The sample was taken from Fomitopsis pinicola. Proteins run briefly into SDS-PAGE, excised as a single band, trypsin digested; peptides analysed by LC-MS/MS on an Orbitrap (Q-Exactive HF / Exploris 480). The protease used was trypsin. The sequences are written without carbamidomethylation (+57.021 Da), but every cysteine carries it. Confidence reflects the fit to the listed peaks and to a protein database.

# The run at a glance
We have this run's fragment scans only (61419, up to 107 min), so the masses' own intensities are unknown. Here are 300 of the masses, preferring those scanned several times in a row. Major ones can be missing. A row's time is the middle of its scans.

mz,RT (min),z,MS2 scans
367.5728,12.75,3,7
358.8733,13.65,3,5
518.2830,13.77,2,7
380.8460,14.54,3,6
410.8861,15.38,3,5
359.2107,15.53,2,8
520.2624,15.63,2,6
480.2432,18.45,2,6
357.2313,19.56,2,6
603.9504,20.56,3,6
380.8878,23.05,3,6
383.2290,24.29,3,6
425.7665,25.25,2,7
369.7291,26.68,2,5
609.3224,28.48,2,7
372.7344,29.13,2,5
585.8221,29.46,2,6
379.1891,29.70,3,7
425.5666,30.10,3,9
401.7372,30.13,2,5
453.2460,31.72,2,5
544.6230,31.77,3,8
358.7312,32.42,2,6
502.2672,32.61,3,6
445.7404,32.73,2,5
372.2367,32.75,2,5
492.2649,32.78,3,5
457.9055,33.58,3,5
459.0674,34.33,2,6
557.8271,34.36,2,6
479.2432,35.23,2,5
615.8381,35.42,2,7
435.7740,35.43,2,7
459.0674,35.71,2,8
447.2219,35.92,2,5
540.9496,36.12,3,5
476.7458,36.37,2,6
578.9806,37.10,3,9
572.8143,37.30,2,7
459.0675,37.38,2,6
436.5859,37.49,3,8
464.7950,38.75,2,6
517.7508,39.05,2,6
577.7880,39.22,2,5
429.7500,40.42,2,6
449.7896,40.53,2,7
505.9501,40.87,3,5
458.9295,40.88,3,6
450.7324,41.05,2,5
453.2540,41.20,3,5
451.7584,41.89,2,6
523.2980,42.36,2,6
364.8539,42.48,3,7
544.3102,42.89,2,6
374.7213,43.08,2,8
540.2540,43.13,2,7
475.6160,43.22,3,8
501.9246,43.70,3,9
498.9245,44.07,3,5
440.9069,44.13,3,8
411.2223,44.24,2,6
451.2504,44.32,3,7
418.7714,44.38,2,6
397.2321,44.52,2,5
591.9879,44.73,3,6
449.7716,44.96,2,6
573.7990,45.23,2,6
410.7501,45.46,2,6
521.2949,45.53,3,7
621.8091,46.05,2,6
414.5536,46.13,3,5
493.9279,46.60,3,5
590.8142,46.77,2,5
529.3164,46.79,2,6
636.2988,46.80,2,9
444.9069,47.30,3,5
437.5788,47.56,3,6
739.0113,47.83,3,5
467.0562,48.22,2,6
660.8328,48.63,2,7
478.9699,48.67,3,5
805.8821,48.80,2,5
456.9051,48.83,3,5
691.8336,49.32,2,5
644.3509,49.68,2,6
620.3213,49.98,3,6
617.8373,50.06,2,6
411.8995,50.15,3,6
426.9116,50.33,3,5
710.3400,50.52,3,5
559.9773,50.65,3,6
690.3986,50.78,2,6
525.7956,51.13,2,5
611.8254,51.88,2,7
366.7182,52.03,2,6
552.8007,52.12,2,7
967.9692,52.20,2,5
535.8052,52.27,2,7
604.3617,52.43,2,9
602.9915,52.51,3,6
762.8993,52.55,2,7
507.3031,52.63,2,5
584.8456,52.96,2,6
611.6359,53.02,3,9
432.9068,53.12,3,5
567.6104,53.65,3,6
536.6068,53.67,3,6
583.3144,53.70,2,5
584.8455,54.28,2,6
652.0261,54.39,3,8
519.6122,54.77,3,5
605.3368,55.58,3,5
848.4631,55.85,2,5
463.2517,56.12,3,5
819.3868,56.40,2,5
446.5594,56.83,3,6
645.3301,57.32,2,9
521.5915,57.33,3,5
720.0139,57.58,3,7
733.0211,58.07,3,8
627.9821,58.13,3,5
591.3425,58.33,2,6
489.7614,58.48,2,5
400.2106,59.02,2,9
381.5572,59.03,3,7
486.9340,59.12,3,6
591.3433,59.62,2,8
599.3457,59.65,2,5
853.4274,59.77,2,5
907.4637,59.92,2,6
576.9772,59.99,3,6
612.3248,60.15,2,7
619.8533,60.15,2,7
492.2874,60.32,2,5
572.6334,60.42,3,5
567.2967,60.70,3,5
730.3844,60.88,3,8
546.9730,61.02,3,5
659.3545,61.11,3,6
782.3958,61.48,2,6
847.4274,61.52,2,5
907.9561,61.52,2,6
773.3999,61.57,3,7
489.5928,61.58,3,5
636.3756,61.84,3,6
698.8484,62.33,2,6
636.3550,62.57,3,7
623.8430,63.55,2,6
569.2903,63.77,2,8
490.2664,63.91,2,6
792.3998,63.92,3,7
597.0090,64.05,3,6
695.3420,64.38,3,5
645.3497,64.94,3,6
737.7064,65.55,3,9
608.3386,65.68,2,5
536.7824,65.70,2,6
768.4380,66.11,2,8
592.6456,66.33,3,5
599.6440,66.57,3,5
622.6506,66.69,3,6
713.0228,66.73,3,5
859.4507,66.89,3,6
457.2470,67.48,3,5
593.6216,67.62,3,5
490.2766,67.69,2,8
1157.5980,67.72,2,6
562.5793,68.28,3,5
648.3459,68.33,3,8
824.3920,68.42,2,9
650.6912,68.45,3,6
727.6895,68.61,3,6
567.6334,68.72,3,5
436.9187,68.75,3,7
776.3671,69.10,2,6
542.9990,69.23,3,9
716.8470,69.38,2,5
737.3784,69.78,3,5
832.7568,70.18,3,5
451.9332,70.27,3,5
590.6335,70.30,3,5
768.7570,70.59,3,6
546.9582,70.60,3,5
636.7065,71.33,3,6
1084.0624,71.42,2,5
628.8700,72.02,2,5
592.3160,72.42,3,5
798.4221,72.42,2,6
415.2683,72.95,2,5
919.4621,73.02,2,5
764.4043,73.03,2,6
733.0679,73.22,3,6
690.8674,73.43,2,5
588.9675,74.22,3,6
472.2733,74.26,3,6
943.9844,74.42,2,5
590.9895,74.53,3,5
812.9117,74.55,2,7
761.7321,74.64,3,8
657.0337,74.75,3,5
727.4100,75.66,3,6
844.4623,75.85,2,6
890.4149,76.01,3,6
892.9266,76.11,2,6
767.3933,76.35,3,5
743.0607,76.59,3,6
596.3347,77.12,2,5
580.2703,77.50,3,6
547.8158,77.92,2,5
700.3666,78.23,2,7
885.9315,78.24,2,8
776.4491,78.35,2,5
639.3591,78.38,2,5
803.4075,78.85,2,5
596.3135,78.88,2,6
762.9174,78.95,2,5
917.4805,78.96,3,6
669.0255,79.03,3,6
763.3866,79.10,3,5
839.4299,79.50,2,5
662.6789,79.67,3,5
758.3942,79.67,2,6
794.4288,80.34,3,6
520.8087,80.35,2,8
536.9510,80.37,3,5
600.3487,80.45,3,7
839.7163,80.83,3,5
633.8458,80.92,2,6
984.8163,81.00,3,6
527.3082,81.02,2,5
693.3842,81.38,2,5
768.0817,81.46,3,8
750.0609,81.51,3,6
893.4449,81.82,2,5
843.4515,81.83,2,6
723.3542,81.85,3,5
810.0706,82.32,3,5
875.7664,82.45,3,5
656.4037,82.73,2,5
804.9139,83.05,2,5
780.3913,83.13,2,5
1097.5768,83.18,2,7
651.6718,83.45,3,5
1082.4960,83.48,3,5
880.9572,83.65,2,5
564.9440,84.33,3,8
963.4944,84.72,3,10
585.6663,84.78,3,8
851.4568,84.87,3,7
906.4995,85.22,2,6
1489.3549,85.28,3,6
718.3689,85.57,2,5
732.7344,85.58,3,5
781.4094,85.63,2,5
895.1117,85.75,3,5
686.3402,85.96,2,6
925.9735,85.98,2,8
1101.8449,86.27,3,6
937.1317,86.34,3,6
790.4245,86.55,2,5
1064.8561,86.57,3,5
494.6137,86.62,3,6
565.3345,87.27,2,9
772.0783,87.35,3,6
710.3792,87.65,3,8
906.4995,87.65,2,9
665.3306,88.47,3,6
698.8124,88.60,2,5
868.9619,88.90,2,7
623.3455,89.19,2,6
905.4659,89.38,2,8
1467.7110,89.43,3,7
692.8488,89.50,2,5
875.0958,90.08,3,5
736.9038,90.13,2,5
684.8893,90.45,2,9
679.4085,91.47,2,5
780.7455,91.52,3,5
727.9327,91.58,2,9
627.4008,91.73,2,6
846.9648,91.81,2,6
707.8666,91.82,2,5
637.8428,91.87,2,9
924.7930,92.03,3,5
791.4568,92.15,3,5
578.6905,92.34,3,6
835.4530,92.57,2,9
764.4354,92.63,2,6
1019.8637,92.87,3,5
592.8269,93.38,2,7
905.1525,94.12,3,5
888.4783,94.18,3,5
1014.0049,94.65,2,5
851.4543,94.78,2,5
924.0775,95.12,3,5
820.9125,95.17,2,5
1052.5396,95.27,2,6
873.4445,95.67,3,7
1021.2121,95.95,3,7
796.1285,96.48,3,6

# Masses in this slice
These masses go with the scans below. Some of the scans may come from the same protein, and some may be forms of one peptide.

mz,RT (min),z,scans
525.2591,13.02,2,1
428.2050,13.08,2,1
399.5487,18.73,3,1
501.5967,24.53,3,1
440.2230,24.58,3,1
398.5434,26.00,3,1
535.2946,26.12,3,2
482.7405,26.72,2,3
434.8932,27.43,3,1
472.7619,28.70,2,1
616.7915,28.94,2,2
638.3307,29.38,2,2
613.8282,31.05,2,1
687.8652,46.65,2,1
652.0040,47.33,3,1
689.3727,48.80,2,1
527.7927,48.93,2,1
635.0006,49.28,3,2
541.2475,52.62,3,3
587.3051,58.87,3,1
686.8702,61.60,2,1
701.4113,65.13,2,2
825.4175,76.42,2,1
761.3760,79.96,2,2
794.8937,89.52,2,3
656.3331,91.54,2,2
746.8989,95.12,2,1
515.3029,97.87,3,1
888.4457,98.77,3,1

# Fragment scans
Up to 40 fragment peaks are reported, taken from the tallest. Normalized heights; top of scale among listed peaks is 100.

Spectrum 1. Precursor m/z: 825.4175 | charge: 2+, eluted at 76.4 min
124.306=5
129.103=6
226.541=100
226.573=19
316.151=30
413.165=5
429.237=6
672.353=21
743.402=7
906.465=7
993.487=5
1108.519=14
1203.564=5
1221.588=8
Call: SDLLIDSYAPEADLK - 99%
From: Rho-GAP domain-containing protein (FOMPIDRAFT_1023391, S8EDN0, Fomitopsis schrenkii)
Identified fragments: 316.151 b3, 672.353 y6, 1108.519 y10, 1221.588 y11, 906.465 y8, 743.402 y7, 429.237 b4, 129.103 y1-H2O, 993.487 y9, 413.165 internal PEAD

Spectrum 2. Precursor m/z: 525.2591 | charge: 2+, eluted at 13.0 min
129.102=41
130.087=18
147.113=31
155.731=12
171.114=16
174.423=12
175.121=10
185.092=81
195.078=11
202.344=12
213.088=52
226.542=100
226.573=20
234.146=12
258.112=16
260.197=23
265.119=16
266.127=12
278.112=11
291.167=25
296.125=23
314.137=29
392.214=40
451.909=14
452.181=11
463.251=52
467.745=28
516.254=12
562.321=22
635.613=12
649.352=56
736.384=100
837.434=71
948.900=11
Call: DPTSSVATGSK - 99%
From: 2-oxoglutarate dehydrogenase, mitochondrial (FOMPIDRAFT_130544, S8FDL0, Fomitopsis schrenkii)
Identified fragments: 736.384 y8, 185.092 a2, 837.434 y9, 649.352 y7, 463.251 y5, 213.088 b2, 129.102 y1-H2O, 392.214 y4, 147.113 y1, 314.137 b3, 467.745 y10^2+, 291.167 y3, 296.125 b3-H2O, 562.321 y6, 130.087 y1-NH3, 171.114 internal VA, 516.254 parent-H2O^2+, 234.146 y2, 195.078 b2-H2O

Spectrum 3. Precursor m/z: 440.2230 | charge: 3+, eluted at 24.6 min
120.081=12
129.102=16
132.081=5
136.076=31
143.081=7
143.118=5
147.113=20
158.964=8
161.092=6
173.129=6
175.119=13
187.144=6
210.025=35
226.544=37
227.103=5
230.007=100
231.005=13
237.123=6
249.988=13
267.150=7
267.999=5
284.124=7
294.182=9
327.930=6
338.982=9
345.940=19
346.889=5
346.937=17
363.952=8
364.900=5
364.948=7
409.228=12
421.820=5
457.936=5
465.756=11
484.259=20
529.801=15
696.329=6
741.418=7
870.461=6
Call: STYPEGFKPHR - 85% / something else - 15%
From: 2-oxoglutarate dehydrogenase, mitochondrial (FOMPIDRAFT_130544, S8FDL0, Fomitopsis schrenkii)
Identified fragments: 136.076 Imm-Y, 484.259 y8^2+, 175.119 y1, 409.228 y3, 120.081 Imm-F, 284.124 internal PEG, 741.418 y6, 161.092 a2, 870.461 y7

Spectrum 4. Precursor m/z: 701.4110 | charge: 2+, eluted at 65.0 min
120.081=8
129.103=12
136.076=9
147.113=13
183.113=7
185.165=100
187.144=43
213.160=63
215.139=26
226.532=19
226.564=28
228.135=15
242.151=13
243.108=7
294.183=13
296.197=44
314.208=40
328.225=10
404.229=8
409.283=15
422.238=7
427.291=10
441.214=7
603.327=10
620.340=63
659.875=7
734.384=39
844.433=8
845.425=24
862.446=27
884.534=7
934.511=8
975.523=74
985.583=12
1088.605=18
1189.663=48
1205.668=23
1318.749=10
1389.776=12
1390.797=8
Call: LVTILQNPTQFK - 50% / IVTILQNPTQFK - 50%
From: Ribosomal protein S13 (FOMPIDRAFT_1024012, S8FNI3, Fomitopsis schrenkii)
Identified fragments (best match): 185.165 a2, 975.523 y8, 213.160 b2, 620.340 y5, 1189.663 y10, 296.197 b3-H2O, 187.144 internal TI-CO, 314.208 b3, 734.384 y6, 862.446 y7, 215.139 internal TI, 845.425 y7-NH3, 1088.605 y9, 409.283 b4-H2O, 294.183 y2, 242.151 internal LQ, 147.113 y1, 129.103 y1-H2O, 427.291 b4, 328.225 internal TIL, 844.433 y7-H2O, 404.229 y3-H2O, 120.081 Imm-F, 422.238 y3, 243.108 internal QN
Probable co-eluting peptide: INNSGILALGYTQSLRPGVK (3+, m/z 701.06): 228.135 b2, 884.534 y8, 985.583 y9, 1205.668 y11, 1318.749 y12, 1389.776 y13

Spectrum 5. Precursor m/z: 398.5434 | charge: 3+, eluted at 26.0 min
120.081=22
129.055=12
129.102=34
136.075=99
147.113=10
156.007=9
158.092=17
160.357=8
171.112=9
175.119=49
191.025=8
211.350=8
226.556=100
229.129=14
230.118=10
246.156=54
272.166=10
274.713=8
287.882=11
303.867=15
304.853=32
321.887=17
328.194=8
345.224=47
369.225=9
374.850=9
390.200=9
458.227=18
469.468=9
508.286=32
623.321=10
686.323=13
Call: VKDDLDYVAR - 98%
From: Actin cytoskeleton-regulatory complex protein PAN1 (FOMPIDRAFT_1031532, S8E0R5, Fomitopsis schrenkii)
Identified fragments: 136.075 Imm-Y, 246.156 y2, 175.119 y1, 345.224 y3, 508.286 y4, 458.227 b4, 158.092 y1-NH3, 229.129 y2-NH3, 623.321 y5, 171.112 internal VA, 328.194 y3-NH3

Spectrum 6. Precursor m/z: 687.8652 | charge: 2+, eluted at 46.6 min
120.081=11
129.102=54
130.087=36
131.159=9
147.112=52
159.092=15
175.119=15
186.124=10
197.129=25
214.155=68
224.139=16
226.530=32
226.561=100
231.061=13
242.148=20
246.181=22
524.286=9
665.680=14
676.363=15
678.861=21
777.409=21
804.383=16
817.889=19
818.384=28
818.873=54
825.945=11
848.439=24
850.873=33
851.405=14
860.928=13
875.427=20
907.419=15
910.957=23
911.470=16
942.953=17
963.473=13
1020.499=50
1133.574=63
Call: QILGDATETGLTR - 99%
From: Cation-transporting P-type ATPase N-terminal domain-containing protein (FOMPIDRAFT_41618, S8E4T6, Fomitopsis schrenkii)
Identified fragments: 214.155 a2, 1133.574 y11, 1020.499 y10, 848.439 y8, 678.861 parent-H2O^2+, 777.409 y7, 242.148 b2, 224.139 b2-H2O, 175.119 y1, 676.363 y6, 963.473 y9

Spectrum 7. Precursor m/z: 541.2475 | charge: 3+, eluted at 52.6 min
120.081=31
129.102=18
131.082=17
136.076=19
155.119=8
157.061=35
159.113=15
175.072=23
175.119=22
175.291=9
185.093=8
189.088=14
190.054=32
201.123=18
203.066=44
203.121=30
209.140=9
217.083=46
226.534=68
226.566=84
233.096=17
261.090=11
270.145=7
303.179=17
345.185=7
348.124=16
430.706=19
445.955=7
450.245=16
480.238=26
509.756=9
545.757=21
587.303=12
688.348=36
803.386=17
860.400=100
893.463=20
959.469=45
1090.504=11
Call: SDLSEMVGDTHFQR - 99%
From: 2-oxoglutarate dehydrogenase, mitochondrial (FOMPIDRAFT_130544, S8FDL0, Fomitopsis schrenkii)
Identified fragments: 860.400 y7, 217.083 internal SE, 959.469 y8, 203.066 b2, 688.348 y5, 120.081 Imm-F, 480.238 y8^2+, 175.072 a2, 175.119 y1, 545.757 y9^2+, 430.706 y7^2+, 201.123 internal LS, 803.386 y6, 303.179 y2, 233.096 internal EM-CO, 450.245 y3, 348.124 internal SEM, 189.088 internal SE-CO, 587.303 y4, 261.090 internal EM, 1090.504 y9

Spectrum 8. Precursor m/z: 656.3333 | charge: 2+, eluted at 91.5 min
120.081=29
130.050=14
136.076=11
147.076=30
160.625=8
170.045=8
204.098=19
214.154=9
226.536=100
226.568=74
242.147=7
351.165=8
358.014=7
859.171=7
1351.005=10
Call: QIEAYLATAFGQ - 90%
From: 2-oxoglutarate dehydrogenase, mitochondrial (FOMPIDRAFT_130544, S8FDL0, Fomitopsis schrenkii)
Identified fragments: 147.076 y1, 120.081 Imm-F, 204.098 y2, 130.050 y1-NH3, 136.076 Imm-Y, 214.154 a2, 351.165 y3, 242.147 b2

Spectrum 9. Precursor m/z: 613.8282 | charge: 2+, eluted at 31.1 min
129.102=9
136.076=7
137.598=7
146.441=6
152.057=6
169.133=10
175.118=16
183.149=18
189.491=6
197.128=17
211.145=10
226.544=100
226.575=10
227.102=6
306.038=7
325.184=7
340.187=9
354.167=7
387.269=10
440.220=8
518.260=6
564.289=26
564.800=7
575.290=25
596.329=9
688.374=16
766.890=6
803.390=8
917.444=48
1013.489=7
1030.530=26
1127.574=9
Call: VPLNDLGSGQAR - 99%
From: 2-oxoglutarate dehydrogenase, mitochondrial (FOMPIDRAFT_130544, S8FDL0, Fomitopsis schrenkii)
Identified fragments: 917.444 y9, 564.289 y11^2+, 1030.530 y10, 575.290 y6, 183.149 internal PL-CO, 197.128 b2, 175.118 y1, 688.374 y7, 211.145 internal PL, 169.133 a2, 1127.574 y11, 803.390 y8, 1013.489 y10-NH3, 325.184 internal PLN, 518.260 y5

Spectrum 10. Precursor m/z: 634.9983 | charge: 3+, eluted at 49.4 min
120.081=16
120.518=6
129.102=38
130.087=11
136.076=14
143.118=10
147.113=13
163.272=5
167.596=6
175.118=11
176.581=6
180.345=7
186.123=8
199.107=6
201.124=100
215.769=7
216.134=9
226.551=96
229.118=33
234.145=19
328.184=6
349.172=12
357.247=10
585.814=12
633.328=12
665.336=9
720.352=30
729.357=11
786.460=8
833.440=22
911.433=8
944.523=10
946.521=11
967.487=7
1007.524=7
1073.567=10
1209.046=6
Call: DIVDGKNSQILSNAVDSK - 99%
From: Ribosomal protein S13 (FOMPIDRAFT_1024012, S8FNI3, Fomitopsis schrenkii)
Identified fragments: 201.124 a2, 129.102 y1-H2O, 229.118 b2, 720.352 y7, 833.440 y8, 234.145 y2, 147.113 y1, 349.172 y3, 130.087 y1-NH3, 946.521 y9, 216.134 y2-H2O, 186.123 internal GK, 328.184 b3

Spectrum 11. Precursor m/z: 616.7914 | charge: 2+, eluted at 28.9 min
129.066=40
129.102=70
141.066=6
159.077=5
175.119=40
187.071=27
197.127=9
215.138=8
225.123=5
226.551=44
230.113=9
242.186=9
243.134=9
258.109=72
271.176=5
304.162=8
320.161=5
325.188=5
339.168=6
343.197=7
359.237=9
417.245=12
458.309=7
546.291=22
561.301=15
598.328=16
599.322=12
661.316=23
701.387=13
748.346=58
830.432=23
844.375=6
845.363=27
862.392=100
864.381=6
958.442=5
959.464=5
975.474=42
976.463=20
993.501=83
Call: AGELNSDELER - 99%
From: Ribosomal protein S13 (FOMPIDRAFT_1024012, S8FNI3, Fomitopsis schrenkii)
Identified fragments: 862.392 y7, 258.109 b3, 748.346 y6, 975.474 y8, 129.066 b2, 175.119 y1, 845.363 y7-NH3, 187.071 internal GE, 661.316 y5, 546.291 y4, 417.245 y3, 243.134 internal EL, 230.113 a3, 215.138 internal EL-CO, 304.162 y2, 844.375 y7-H2O, 225.123 internal EL-H2O, 958.442 y8-NH3, 159.077 internal GE-CO

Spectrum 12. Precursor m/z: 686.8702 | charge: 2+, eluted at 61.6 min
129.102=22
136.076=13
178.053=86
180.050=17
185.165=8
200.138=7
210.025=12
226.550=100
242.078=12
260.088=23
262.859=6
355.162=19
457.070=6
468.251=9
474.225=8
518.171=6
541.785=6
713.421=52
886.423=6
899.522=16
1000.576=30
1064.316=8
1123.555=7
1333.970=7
Call: DGSITSVPAADLVK - 90%
From: Cation-transporting P-type ATPase N-terminal domain-containing protein (FOMPIDRAFT_41618, S8E4T6, Fomitopsis schrenkii)
Identified fragments: 713.421 y7, 1000.576 y10, 260.088 b3, 129.102 y1-H2O, 355.162 b4-H2O, 899.522 y9, 242.078 b3-H2O, 474.225 b5

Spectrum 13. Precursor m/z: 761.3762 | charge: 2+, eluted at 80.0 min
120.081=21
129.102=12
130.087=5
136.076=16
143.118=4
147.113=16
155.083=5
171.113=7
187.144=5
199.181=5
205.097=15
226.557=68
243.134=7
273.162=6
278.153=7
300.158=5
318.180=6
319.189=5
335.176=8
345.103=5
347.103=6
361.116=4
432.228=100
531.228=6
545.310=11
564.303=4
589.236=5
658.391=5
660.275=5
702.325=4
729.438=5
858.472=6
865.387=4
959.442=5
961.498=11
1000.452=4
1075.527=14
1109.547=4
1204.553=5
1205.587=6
Call: FGLEGCEALIPGMK - 99%
From: 2-oxoglutarate dehydrogenase, mitochondrial (FOMPIDRAFT_130544, S8FDL0, Fomitopsis schrenkii)
Identified fragments: 432.228 y4, 120.081 Imm-F, 147.113 y1, 205.097 b2, 1075.527 y10, 129.102 y1-H2O, 545.310 y5, 335.176 y3, 171.113 internal GL, 243.134 internal LE, 278.153 y2, 318.180 b3, 347.103 internal EGC, 858.472 y8, 300.158 internal GLE, 155.083 internal PG, 130.087 y1-NH3, 658.391 y6, 1204.553 y11, 729.438 y7, 361.116 internal CEA, 143.118 internal GL-CO

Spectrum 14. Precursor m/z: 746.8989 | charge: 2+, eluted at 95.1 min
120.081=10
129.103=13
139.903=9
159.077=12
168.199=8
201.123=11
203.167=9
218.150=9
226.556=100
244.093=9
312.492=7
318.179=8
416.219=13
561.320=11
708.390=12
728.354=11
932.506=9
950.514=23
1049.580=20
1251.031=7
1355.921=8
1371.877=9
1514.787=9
Call: TGEGVVELFTEIAK - 90%
From: Ras-domain-containing protein (DAEQUDRAFT_659385, A0A165UCX7, Daedalea quercina)
Identified fragments: 950.514 y8, 1049.580 y9, 129.103 y1-H2O, 708.390 y6, 159.077 b2, 561.320 y5, 201.123 y2-NH3, 120.081 Imm-F, 932.506 y8-H2O, 244.093 internal GEG, 218.150 y2

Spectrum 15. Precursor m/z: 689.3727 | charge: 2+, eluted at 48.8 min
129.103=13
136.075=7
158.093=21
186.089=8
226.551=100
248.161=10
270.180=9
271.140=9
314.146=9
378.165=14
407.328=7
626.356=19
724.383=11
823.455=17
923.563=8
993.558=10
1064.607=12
Call: NAQAAVVVYDVTK - 99%
From: Ras-domain-containing protein (DAEQUDRAFT_659385, A0A165UCX7, Daedalea quercina)
Identified fragments: 158.093 a2, 823.455 y7, 378.165 internal VYD, 129.103 y1-H2O, 1064.607 y10, 724.383 y6, 993.558 y9, 248.161 y2, 271.140 internal AQA, 314.146 b3, 270.180 internal AVV, 186.089 b2, 136.075 Imm-Y

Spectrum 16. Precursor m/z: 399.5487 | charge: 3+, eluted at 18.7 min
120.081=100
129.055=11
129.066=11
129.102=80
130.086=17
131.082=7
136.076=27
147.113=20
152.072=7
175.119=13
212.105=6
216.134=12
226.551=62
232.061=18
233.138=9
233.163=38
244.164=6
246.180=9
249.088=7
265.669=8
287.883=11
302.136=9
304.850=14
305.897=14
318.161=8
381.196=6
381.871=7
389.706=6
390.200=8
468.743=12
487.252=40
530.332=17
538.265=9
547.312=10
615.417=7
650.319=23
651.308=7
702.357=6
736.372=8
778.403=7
Call: FIASKYPNEK - 99%
From: 2-oxoglutarate dehydrogenase, mitochondrial (FOMPIDRAFT_130544, S8FDL0, Fomitopsis schrenkii)
Identified fragments: 120.081 Imm-F, 129.102 y1-H2O, 487.252 y4, 233.163 a2, 136.076 Imm-Y, 650.319 y5, 147.113 y1, 130.086 y1-NH3, 468.743 y8^2+, 216.134 internal SK, 390.200 y3, 778.403 y6, 212.105 internal PN, 381.196 y6-NH3^2+, 389.706 y6^2+

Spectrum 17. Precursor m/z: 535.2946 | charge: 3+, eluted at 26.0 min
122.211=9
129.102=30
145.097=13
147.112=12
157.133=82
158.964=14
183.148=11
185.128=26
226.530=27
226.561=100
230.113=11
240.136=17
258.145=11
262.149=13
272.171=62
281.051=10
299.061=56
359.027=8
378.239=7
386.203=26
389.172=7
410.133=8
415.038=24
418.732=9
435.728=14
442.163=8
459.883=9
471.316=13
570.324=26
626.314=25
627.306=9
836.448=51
Call: AIEKQPTPLTQYSK - 90%
From: 2-oxoglutarate dehydrogenase, mitochondrial (FOMPIDRAFT_130544, S8FDL0, Fomitopsis schrenkii)
Identified fragments: 157.133 a2, 836.448 y7, 129.102 y1-H2O, 185.128 b2, 570.324 b5, 386.203 internal EKQ, 626.314 y5, 147.112 y1, 418.732 y7^2+

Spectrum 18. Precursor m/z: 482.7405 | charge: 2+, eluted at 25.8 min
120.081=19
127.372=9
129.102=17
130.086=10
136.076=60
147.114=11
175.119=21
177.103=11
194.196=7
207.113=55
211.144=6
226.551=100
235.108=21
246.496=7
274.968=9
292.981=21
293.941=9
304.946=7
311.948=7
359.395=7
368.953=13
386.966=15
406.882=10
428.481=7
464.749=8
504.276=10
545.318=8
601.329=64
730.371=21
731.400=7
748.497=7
Call: AYEPSLER - 99%
From: Rho-GAP domain-containing protein (FOMPIDRAFT_1023391, S8EDN0, Fomitopsis schrenkii)
Identified fragments: 601.329 y5, 136.076 Imm-Y, 207.113 a2, 730.371 y6, 235.108 b2, 175.119 y1, 504.276 y4

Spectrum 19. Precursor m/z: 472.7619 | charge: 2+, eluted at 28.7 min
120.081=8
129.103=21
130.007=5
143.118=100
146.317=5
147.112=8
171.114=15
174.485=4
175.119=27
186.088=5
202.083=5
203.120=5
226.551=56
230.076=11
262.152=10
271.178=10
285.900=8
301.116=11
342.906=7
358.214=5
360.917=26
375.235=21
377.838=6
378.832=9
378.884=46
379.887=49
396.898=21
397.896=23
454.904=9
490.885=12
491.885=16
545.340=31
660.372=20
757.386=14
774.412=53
Call: GINDAVISR - 99%
From: 2-oxoglutarate dehydrogenase, mitochondrial (FOMPIDRAFT_130544, S8FDL0, Fomitopsis schrenkii)
Identified fragments: 143.118 a2, 774.412 y7, 545.340 y5, 175.119 y1, 375.235 y3, 660.372 y6, 171.114 b2, 757.386 y7-NH3, 301.116 internal NDA, 230.076 internal ND, 262.152 y2, 358.214 y3-NH3, 202.083 internal ND-CO

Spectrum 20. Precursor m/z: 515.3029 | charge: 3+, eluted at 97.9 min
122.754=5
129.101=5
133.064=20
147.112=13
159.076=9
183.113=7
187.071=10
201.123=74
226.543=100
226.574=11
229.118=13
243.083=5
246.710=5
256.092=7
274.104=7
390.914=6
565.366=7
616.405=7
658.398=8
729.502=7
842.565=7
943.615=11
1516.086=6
Call: DLDASVTLLKDILK - 90%
From: Actin cytoskeleton-regulatory complex protein PAN1 (FOMPIDRAFT_1031532, S8E0R5, Fomitopsis schrenkii)
Identified fragments: 201.123 a2, 229.118 b2, 147.112 y1, 943.615 y8, 187.071 internal DA, 159.076 internal AS, 658.398 y12^2+, 842.565 y7, 256.092 internal DAS-H2O, 565.366 y10^2+, 616.405 y5, 274.104 internal DAS, 129.101 y1-H2O

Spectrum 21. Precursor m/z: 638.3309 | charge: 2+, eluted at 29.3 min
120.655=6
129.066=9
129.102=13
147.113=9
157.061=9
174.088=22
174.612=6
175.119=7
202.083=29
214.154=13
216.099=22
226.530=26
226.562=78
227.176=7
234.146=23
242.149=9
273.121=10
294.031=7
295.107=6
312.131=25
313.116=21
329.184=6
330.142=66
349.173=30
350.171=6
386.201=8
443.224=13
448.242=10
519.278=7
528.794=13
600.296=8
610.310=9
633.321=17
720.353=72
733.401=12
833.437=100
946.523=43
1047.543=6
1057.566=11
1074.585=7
Relative to scan 10, this peptide measures about 627.33 Da lighter. Shared peaks include scan 10's y1, y2, y3, y7, y8 and y9.
Call: NSQILSNAVDSK - 99%
From: Ribosomal protein S13 (FOMPIDRAFT_1024012, S8FNI3, Fomitopsis schrenkii)
Identified fragments: 833.437 y8, 720.353 y7, 330.142 b3, 946.523 y9, 349.173 y3, 202.083 b2, 312.131 b3-H2O, 234.146 y2, 216.099 internal SQ, 174.088 a2, 313.116 b3-NH3, 633.321 y6, 528.794 y10-H2O^2+, 129.102 y1-H2O, 443.224 b4, 214.154 internal QI-CO, 273.121 internal SNA, 448.242 y4, 242.149 internal QI, 147.113 y1, 519.278 y5, 1074.585 y10, 227.176 internal IL, 329.184 internal SQI

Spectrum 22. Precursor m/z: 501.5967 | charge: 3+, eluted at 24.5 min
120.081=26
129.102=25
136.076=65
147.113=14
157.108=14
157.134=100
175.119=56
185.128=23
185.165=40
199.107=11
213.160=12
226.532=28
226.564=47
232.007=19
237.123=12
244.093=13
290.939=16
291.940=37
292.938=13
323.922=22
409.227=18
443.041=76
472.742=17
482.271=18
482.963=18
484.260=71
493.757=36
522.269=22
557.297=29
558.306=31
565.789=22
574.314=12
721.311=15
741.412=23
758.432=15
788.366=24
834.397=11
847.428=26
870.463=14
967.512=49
Compared with scan 3, this peptide measures about 184.12 Da heavier. Recurring here: that scan's y1, y3, y6, y7 and y8^2+.
Call: AISTYPEGFKPHR - 99%
From: 2-oxoglutarate dehydrogenase, mitochondrial (FOMPIDRAFT_130544, S8FDL0, Fomitopsis schrenkii)
Identified fragments: 157.134 a2, 484.260 y8^2+, 136.076 Imm-Y, 175.119 y1, 967.512 y8, 120.081 Imm-F, 185.128 b2, 741.412 y6, 565.789 y9^2+, 409.227 y3, 870.463 y7, 157.108 y1-H2O

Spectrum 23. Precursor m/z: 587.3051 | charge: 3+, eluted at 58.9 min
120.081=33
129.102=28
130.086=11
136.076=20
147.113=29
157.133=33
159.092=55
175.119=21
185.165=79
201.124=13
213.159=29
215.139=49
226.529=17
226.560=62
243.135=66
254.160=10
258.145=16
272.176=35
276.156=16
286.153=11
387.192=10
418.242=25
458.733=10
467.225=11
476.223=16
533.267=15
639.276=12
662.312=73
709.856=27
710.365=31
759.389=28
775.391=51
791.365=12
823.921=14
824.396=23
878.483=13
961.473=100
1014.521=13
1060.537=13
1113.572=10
Call: IEVPRPWNYTVEEK - 90%
From: 2-oxoglutarate dehydrogenase, mitochondrial (FOMPIDRAFT_130544, S8FDL0, Fomitopsis schrenkii)
Identified fragments: 243.135 b2, 159.092 Imm-W, 215.139 a2, 147.113 y1, 129.102 y1-H2O, 759.389 y12^2+, 709.856 y11^2+, 136.076 Imm-Y, 276.156 y2, 258.145 y2-H2O, 823.921 y13^2+, 878.483 b7, 130.086 y1-NH3, 387.192 y3-H2O

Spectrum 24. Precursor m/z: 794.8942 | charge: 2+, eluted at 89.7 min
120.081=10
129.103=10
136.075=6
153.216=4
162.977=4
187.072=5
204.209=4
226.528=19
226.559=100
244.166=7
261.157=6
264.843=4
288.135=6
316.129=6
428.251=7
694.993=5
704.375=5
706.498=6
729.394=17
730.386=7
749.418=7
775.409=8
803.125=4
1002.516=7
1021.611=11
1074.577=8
Call: EWLSASWPGFPSPK - 90%
From: 2-oxoglutarate dehydrogenase, mitochondrial (FOMPIDRAFT_130544, S8FDL0, Fomitopsis schrenkii)
Identified fragments: 729.394 y7, 120.081 Imm-F, 129.103 y1-H2O, 1002.516 y9, 428.251 y4, 244.166 y2, 316.129 b2, 288.135 a2

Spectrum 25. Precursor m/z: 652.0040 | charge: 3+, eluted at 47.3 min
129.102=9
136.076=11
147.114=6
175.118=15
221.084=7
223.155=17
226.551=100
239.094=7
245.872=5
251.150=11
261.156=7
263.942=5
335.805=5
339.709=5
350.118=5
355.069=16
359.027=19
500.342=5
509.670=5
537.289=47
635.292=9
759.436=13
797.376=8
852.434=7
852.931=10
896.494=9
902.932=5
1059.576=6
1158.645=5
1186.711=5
Call: HILCSGQVYHTLLQER - 90%
From: 2-oxoglutarate dehydrogenase, mitochondrial (FOMPIDRAFT_130544, S8FDL0, Fomitopsis schrenkii)
Identified fragments: 223.155 a2, 175.118 y1, 759.436 y6, 136.076 Imm-Y, 251.150 b2, 852.931 y14^2+ isotope, 896.494 y7, 852.434 y14^2+, 1059.576 y8, 1158.645 y9

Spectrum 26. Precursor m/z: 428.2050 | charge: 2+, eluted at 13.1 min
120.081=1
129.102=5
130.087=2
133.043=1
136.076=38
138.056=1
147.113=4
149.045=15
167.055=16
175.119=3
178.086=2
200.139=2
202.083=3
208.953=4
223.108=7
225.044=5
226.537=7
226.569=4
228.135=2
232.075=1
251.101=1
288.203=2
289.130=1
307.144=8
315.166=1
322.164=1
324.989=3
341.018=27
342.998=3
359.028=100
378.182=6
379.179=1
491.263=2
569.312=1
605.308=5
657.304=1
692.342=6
Call: YSNIACK - 99%
From: Ribosomal protein S13 (FOMPIDRAFT_1024012, S8FNI3, Fomitopsis schrenkii)
Identified fragments: 136.076 Imm-Y, 307.144 y2, 223.108 a2, 692.342 y6, 378.182 y3, 129.102 y1-H2O, 605.308 y5, 147.113 y1, 491.263 y4, 130.087 y1-NH3, 251.101 b2, 315.166 internal SNI, 133.043 Imm-C(cam)

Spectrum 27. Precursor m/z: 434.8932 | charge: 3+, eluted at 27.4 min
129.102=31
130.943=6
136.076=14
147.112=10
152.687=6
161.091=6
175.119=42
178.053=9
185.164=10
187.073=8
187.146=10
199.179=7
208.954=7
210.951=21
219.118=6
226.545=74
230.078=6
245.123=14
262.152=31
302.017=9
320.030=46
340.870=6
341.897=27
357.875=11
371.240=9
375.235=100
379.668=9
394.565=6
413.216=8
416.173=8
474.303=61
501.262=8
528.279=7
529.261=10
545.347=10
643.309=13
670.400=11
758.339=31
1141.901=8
Relative to scan 19, the neutral mass is about 358.15 Da heavier. The peaks in common include that scan's y1, y2, y3 and y5. Shifted by that mass: that scan's b2 to 529.261 (b5 here).
Call: DDKGINDAVISR - 99%
From: 2-oxoglutarate dehydrogenase, mitochondrial (FOMPIDRAFT_130544, S8FDL0, Fomitopsis schrenkii)
Identified fragments: 375.235 y3, 474.303 y4, 175.119 y1, 262.152 y2, 758.339 b7, 245.123 y2-NH3, 643.309 b6, 529.261 b5, 545.347 y5, 379.668 b7^2+, 187.073 internal DA, 416.173 b4, 230.078 internal ND

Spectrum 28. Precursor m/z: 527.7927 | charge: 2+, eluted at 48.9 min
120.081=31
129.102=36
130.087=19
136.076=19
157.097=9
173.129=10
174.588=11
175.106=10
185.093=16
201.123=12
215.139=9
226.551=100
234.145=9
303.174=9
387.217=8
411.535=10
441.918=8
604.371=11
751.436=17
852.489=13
Call: TTTFASLVSK - 90%
From: Rho-GAP domain-containing protein (FOMPIDRAFT_1023391, S8EDN0, Fomitopsis schrenkii)
Identified fragments: 129.102 y1-H2O, 120.081 Imm-F, 130.087 y1-NH3, 751.436 y7, 185.093 b2-H2O, 852.489 y8, 604.371 y6, 175.106 a2, 234.145 y2

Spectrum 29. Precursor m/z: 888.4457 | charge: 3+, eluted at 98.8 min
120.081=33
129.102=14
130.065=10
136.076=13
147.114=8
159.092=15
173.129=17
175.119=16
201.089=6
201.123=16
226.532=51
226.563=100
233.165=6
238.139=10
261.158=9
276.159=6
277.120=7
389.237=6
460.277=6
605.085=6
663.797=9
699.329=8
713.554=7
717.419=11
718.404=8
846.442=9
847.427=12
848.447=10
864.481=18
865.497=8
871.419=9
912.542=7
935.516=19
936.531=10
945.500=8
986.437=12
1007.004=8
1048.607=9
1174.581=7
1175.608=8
Call: TVEEGQNIDWATAEALAFGSLALEK - 90%
From: 2-oxoglutarate dehydrogenase, mitochondrial (FOMPIDRAFT_130544, S8FDL0, Fomitopsis schrenkii)
Identified fragments: 120.081 Imm-F, 935.516 y9, 864.481 y8, 173.129 a2, 201.123 b2, 159.092 Imm-W, 129.102 y1-H2O, 986.437 b9, 717.419 y7, 1048.607 y10, 871.419 b8, 147.114 y1, 460.277 y4, 276.159 y2, 389.237 y3

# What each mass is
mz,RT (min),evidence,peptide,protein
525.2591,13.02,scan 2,DPTSSVATGSK,"2-oxoglutarate dehydrogenase, mitochondrial (S8FDL0)"
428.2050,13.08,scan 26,YSNIACK,Ribosomal protein S13 (S8FNI3)
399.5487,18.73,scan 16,FIASKYPNEK,"2-oxoglutarate dehydrogenase, mitochondrial (S8FDL0)"
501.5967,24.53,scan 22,AISTYPEGFKPHR,"2-oxoglutarate dehydrogenase, mitochondrial (S8FDL0)"
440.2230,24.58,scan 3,STYPEGFKPHR,"2-oxoglutarate dehydrogenase, mitochondrial (S8FDL0)"
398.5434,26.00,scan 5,VKDDLDYVAR,Actin cytoskeleton-regulatory complex protein PAN1 (S8E0R5)
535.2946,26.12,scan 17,AIEKQPTPLTQYSK,"2-oxoglutarate dehydrogenase, mitochondrial (S8FDL0)"
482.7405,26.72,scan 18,AYEPSLER,Rho-GAP domain-containing protein (S8EDN0)
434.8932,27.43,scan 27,DDKGINDAVISR,"2-oxoglutarate dehydrogenase, mitochondrial (S8FDL0)"
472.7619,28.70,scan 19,GINDAVISR,"2-oxoglutarate dehydrogenase, mitochondrial (S8FDL0)"
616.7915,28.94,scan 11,AGELNSDELER,Ribosomal protein S13 (S8FNI3)
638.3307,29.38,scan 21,NSQILSNAVDSK,Ribosomal protein S13 (S8FNI3)
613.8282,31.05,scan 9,VPLNDLGSGQAR,"2-oxoglutarate dehydrogenase, mitochondrial (S8FDL0)"
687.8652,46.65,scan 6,QILGDATETGLTR,Cation-transporting P-type ATPase N-terminal domain-containing protein (S8E4T6)
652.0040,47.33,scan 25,HILCSGQVYHTLLQER,"2-oxoglutarate dehydrogenase, mitochondrial (S8FDL0)"
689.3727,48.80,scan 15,NAQAAVVVYDVTK,Ras-domain-containing protein (A0A165UCX7)
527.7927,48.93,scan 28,TTTFASLVSK,Rho-GAP domain-containing protein (S8EDN0)
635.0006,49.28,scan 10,DIVDGKNSQILSNAVDSK,Ribosomal protein S13 (S8FNI3)
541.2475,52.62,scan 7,SDLSEMVGDTHFQR,"2-oxoglutarate dehydrogenase, mitochondrial (S8FDL0)"
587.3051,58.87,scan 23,IEVPRPWNYTVEEK,"2-oxoglutarate dehydrogenase, mitochondrial (S8FDL0)"
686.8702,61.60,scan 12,DGSITSVPAADLVK,Cation-transporting P-type ATPase N-terminal domain-containing protein (S8E4T6)
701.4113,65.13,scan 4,LVTILQNPTQFK (I or L uncertain),Ribosomal protein S13 (S8FNI3)
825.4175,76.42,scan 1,SDLLIDSYAPEADLK,Rho-GAP domain-containing protein (S8EDN0)
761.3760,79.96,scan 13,FGLEGCEALIPGMK,"2-oxoglutarate dehydrogenase, mitochondrial (S8FDL0)"
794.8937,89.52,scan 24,EWLSASWPGFPSPK,"2-oxoglutarate dehydrogenase, mitochondrial (S8FDL0)"
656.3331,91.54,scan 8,QIEAYLATAFGQ,"2-oxoglutarate dehydrogenase, mitochondrial (S8FDL0)"
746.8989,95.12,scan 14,TGEGVVELFTEIAK,Ras-domain-containing protein (A0A165UCX7)
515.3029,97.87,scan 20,DLDASVTLLKDILK,Actin cytoskeleton-regulatory complex protein PAN1 (S8E0R5)
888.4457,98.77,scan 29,TVEEGQNIDWATAEALAFGSLALEK,"2-oxoglutarate dehydrogenase, mitochondrial (S8FDL0)"

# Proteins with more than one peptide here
- Scans 1, 18 and 28: 3 peptides of Rho-GAP domain-containing protein (FOMPIDRAFT_1023391, S8EDN0, Fomitopsis schrenkii). These scans cover residues 413-422 and 501-523 of its 1117 residues.
- Scans 2, 3, 7, 8, 9, 13, 16, 17, 19, 22, 23, 24, 25, 27 and 29: 15 peptides of 2-oxoglutarate dehydrogenase, mitochondrial (FOMPIDRAFT_130544, S8FDL0, Fomitopsis schrenkii). These scans cover residues 224-237, 253-262, 264-277, 515-528, 568-581, 606-618, 630-654, 686-697, 852-865, 884-911, 976-986 and 992-1003 of its 1003 residues.
- Scans 4, 10, 11, 21 and 26: 5 peptides of Ribosomal protein S13 (FOMPIDRAFT_1024012, S8FNI3, Fomitopsis schrenkii). These scans cover residues 43-49, 59-81 and 92-109 of its 156 residues.
- Scans 5 and 20: 2 peptides of Actin cytoskeleton-regulatory complex protein PAN1 (FOMPIDRAFT_1031532, S8E0R5, Fomitopsis schrenkii). These scans cover residues 311-324 and 446-455 of its 1956 residues.
- Scans 6 and 12: 2 peptides of Cation-transporting P-type ATPase N-terminal domain-containing protein (FOMPIDRAFT_41618, S8E4T6, Fomitopsis schrenkii). These scans cover residues 174-187 and 450-462 of its 1094 residues.
- Scans 14 and 15: 2 peptides of Ras-domain-containing protein (DAEQUDRAFT_659385, A0A165UCX7, Daedalea quercina). These scans cover residues 86-98 and 196-209 of its 256 residues.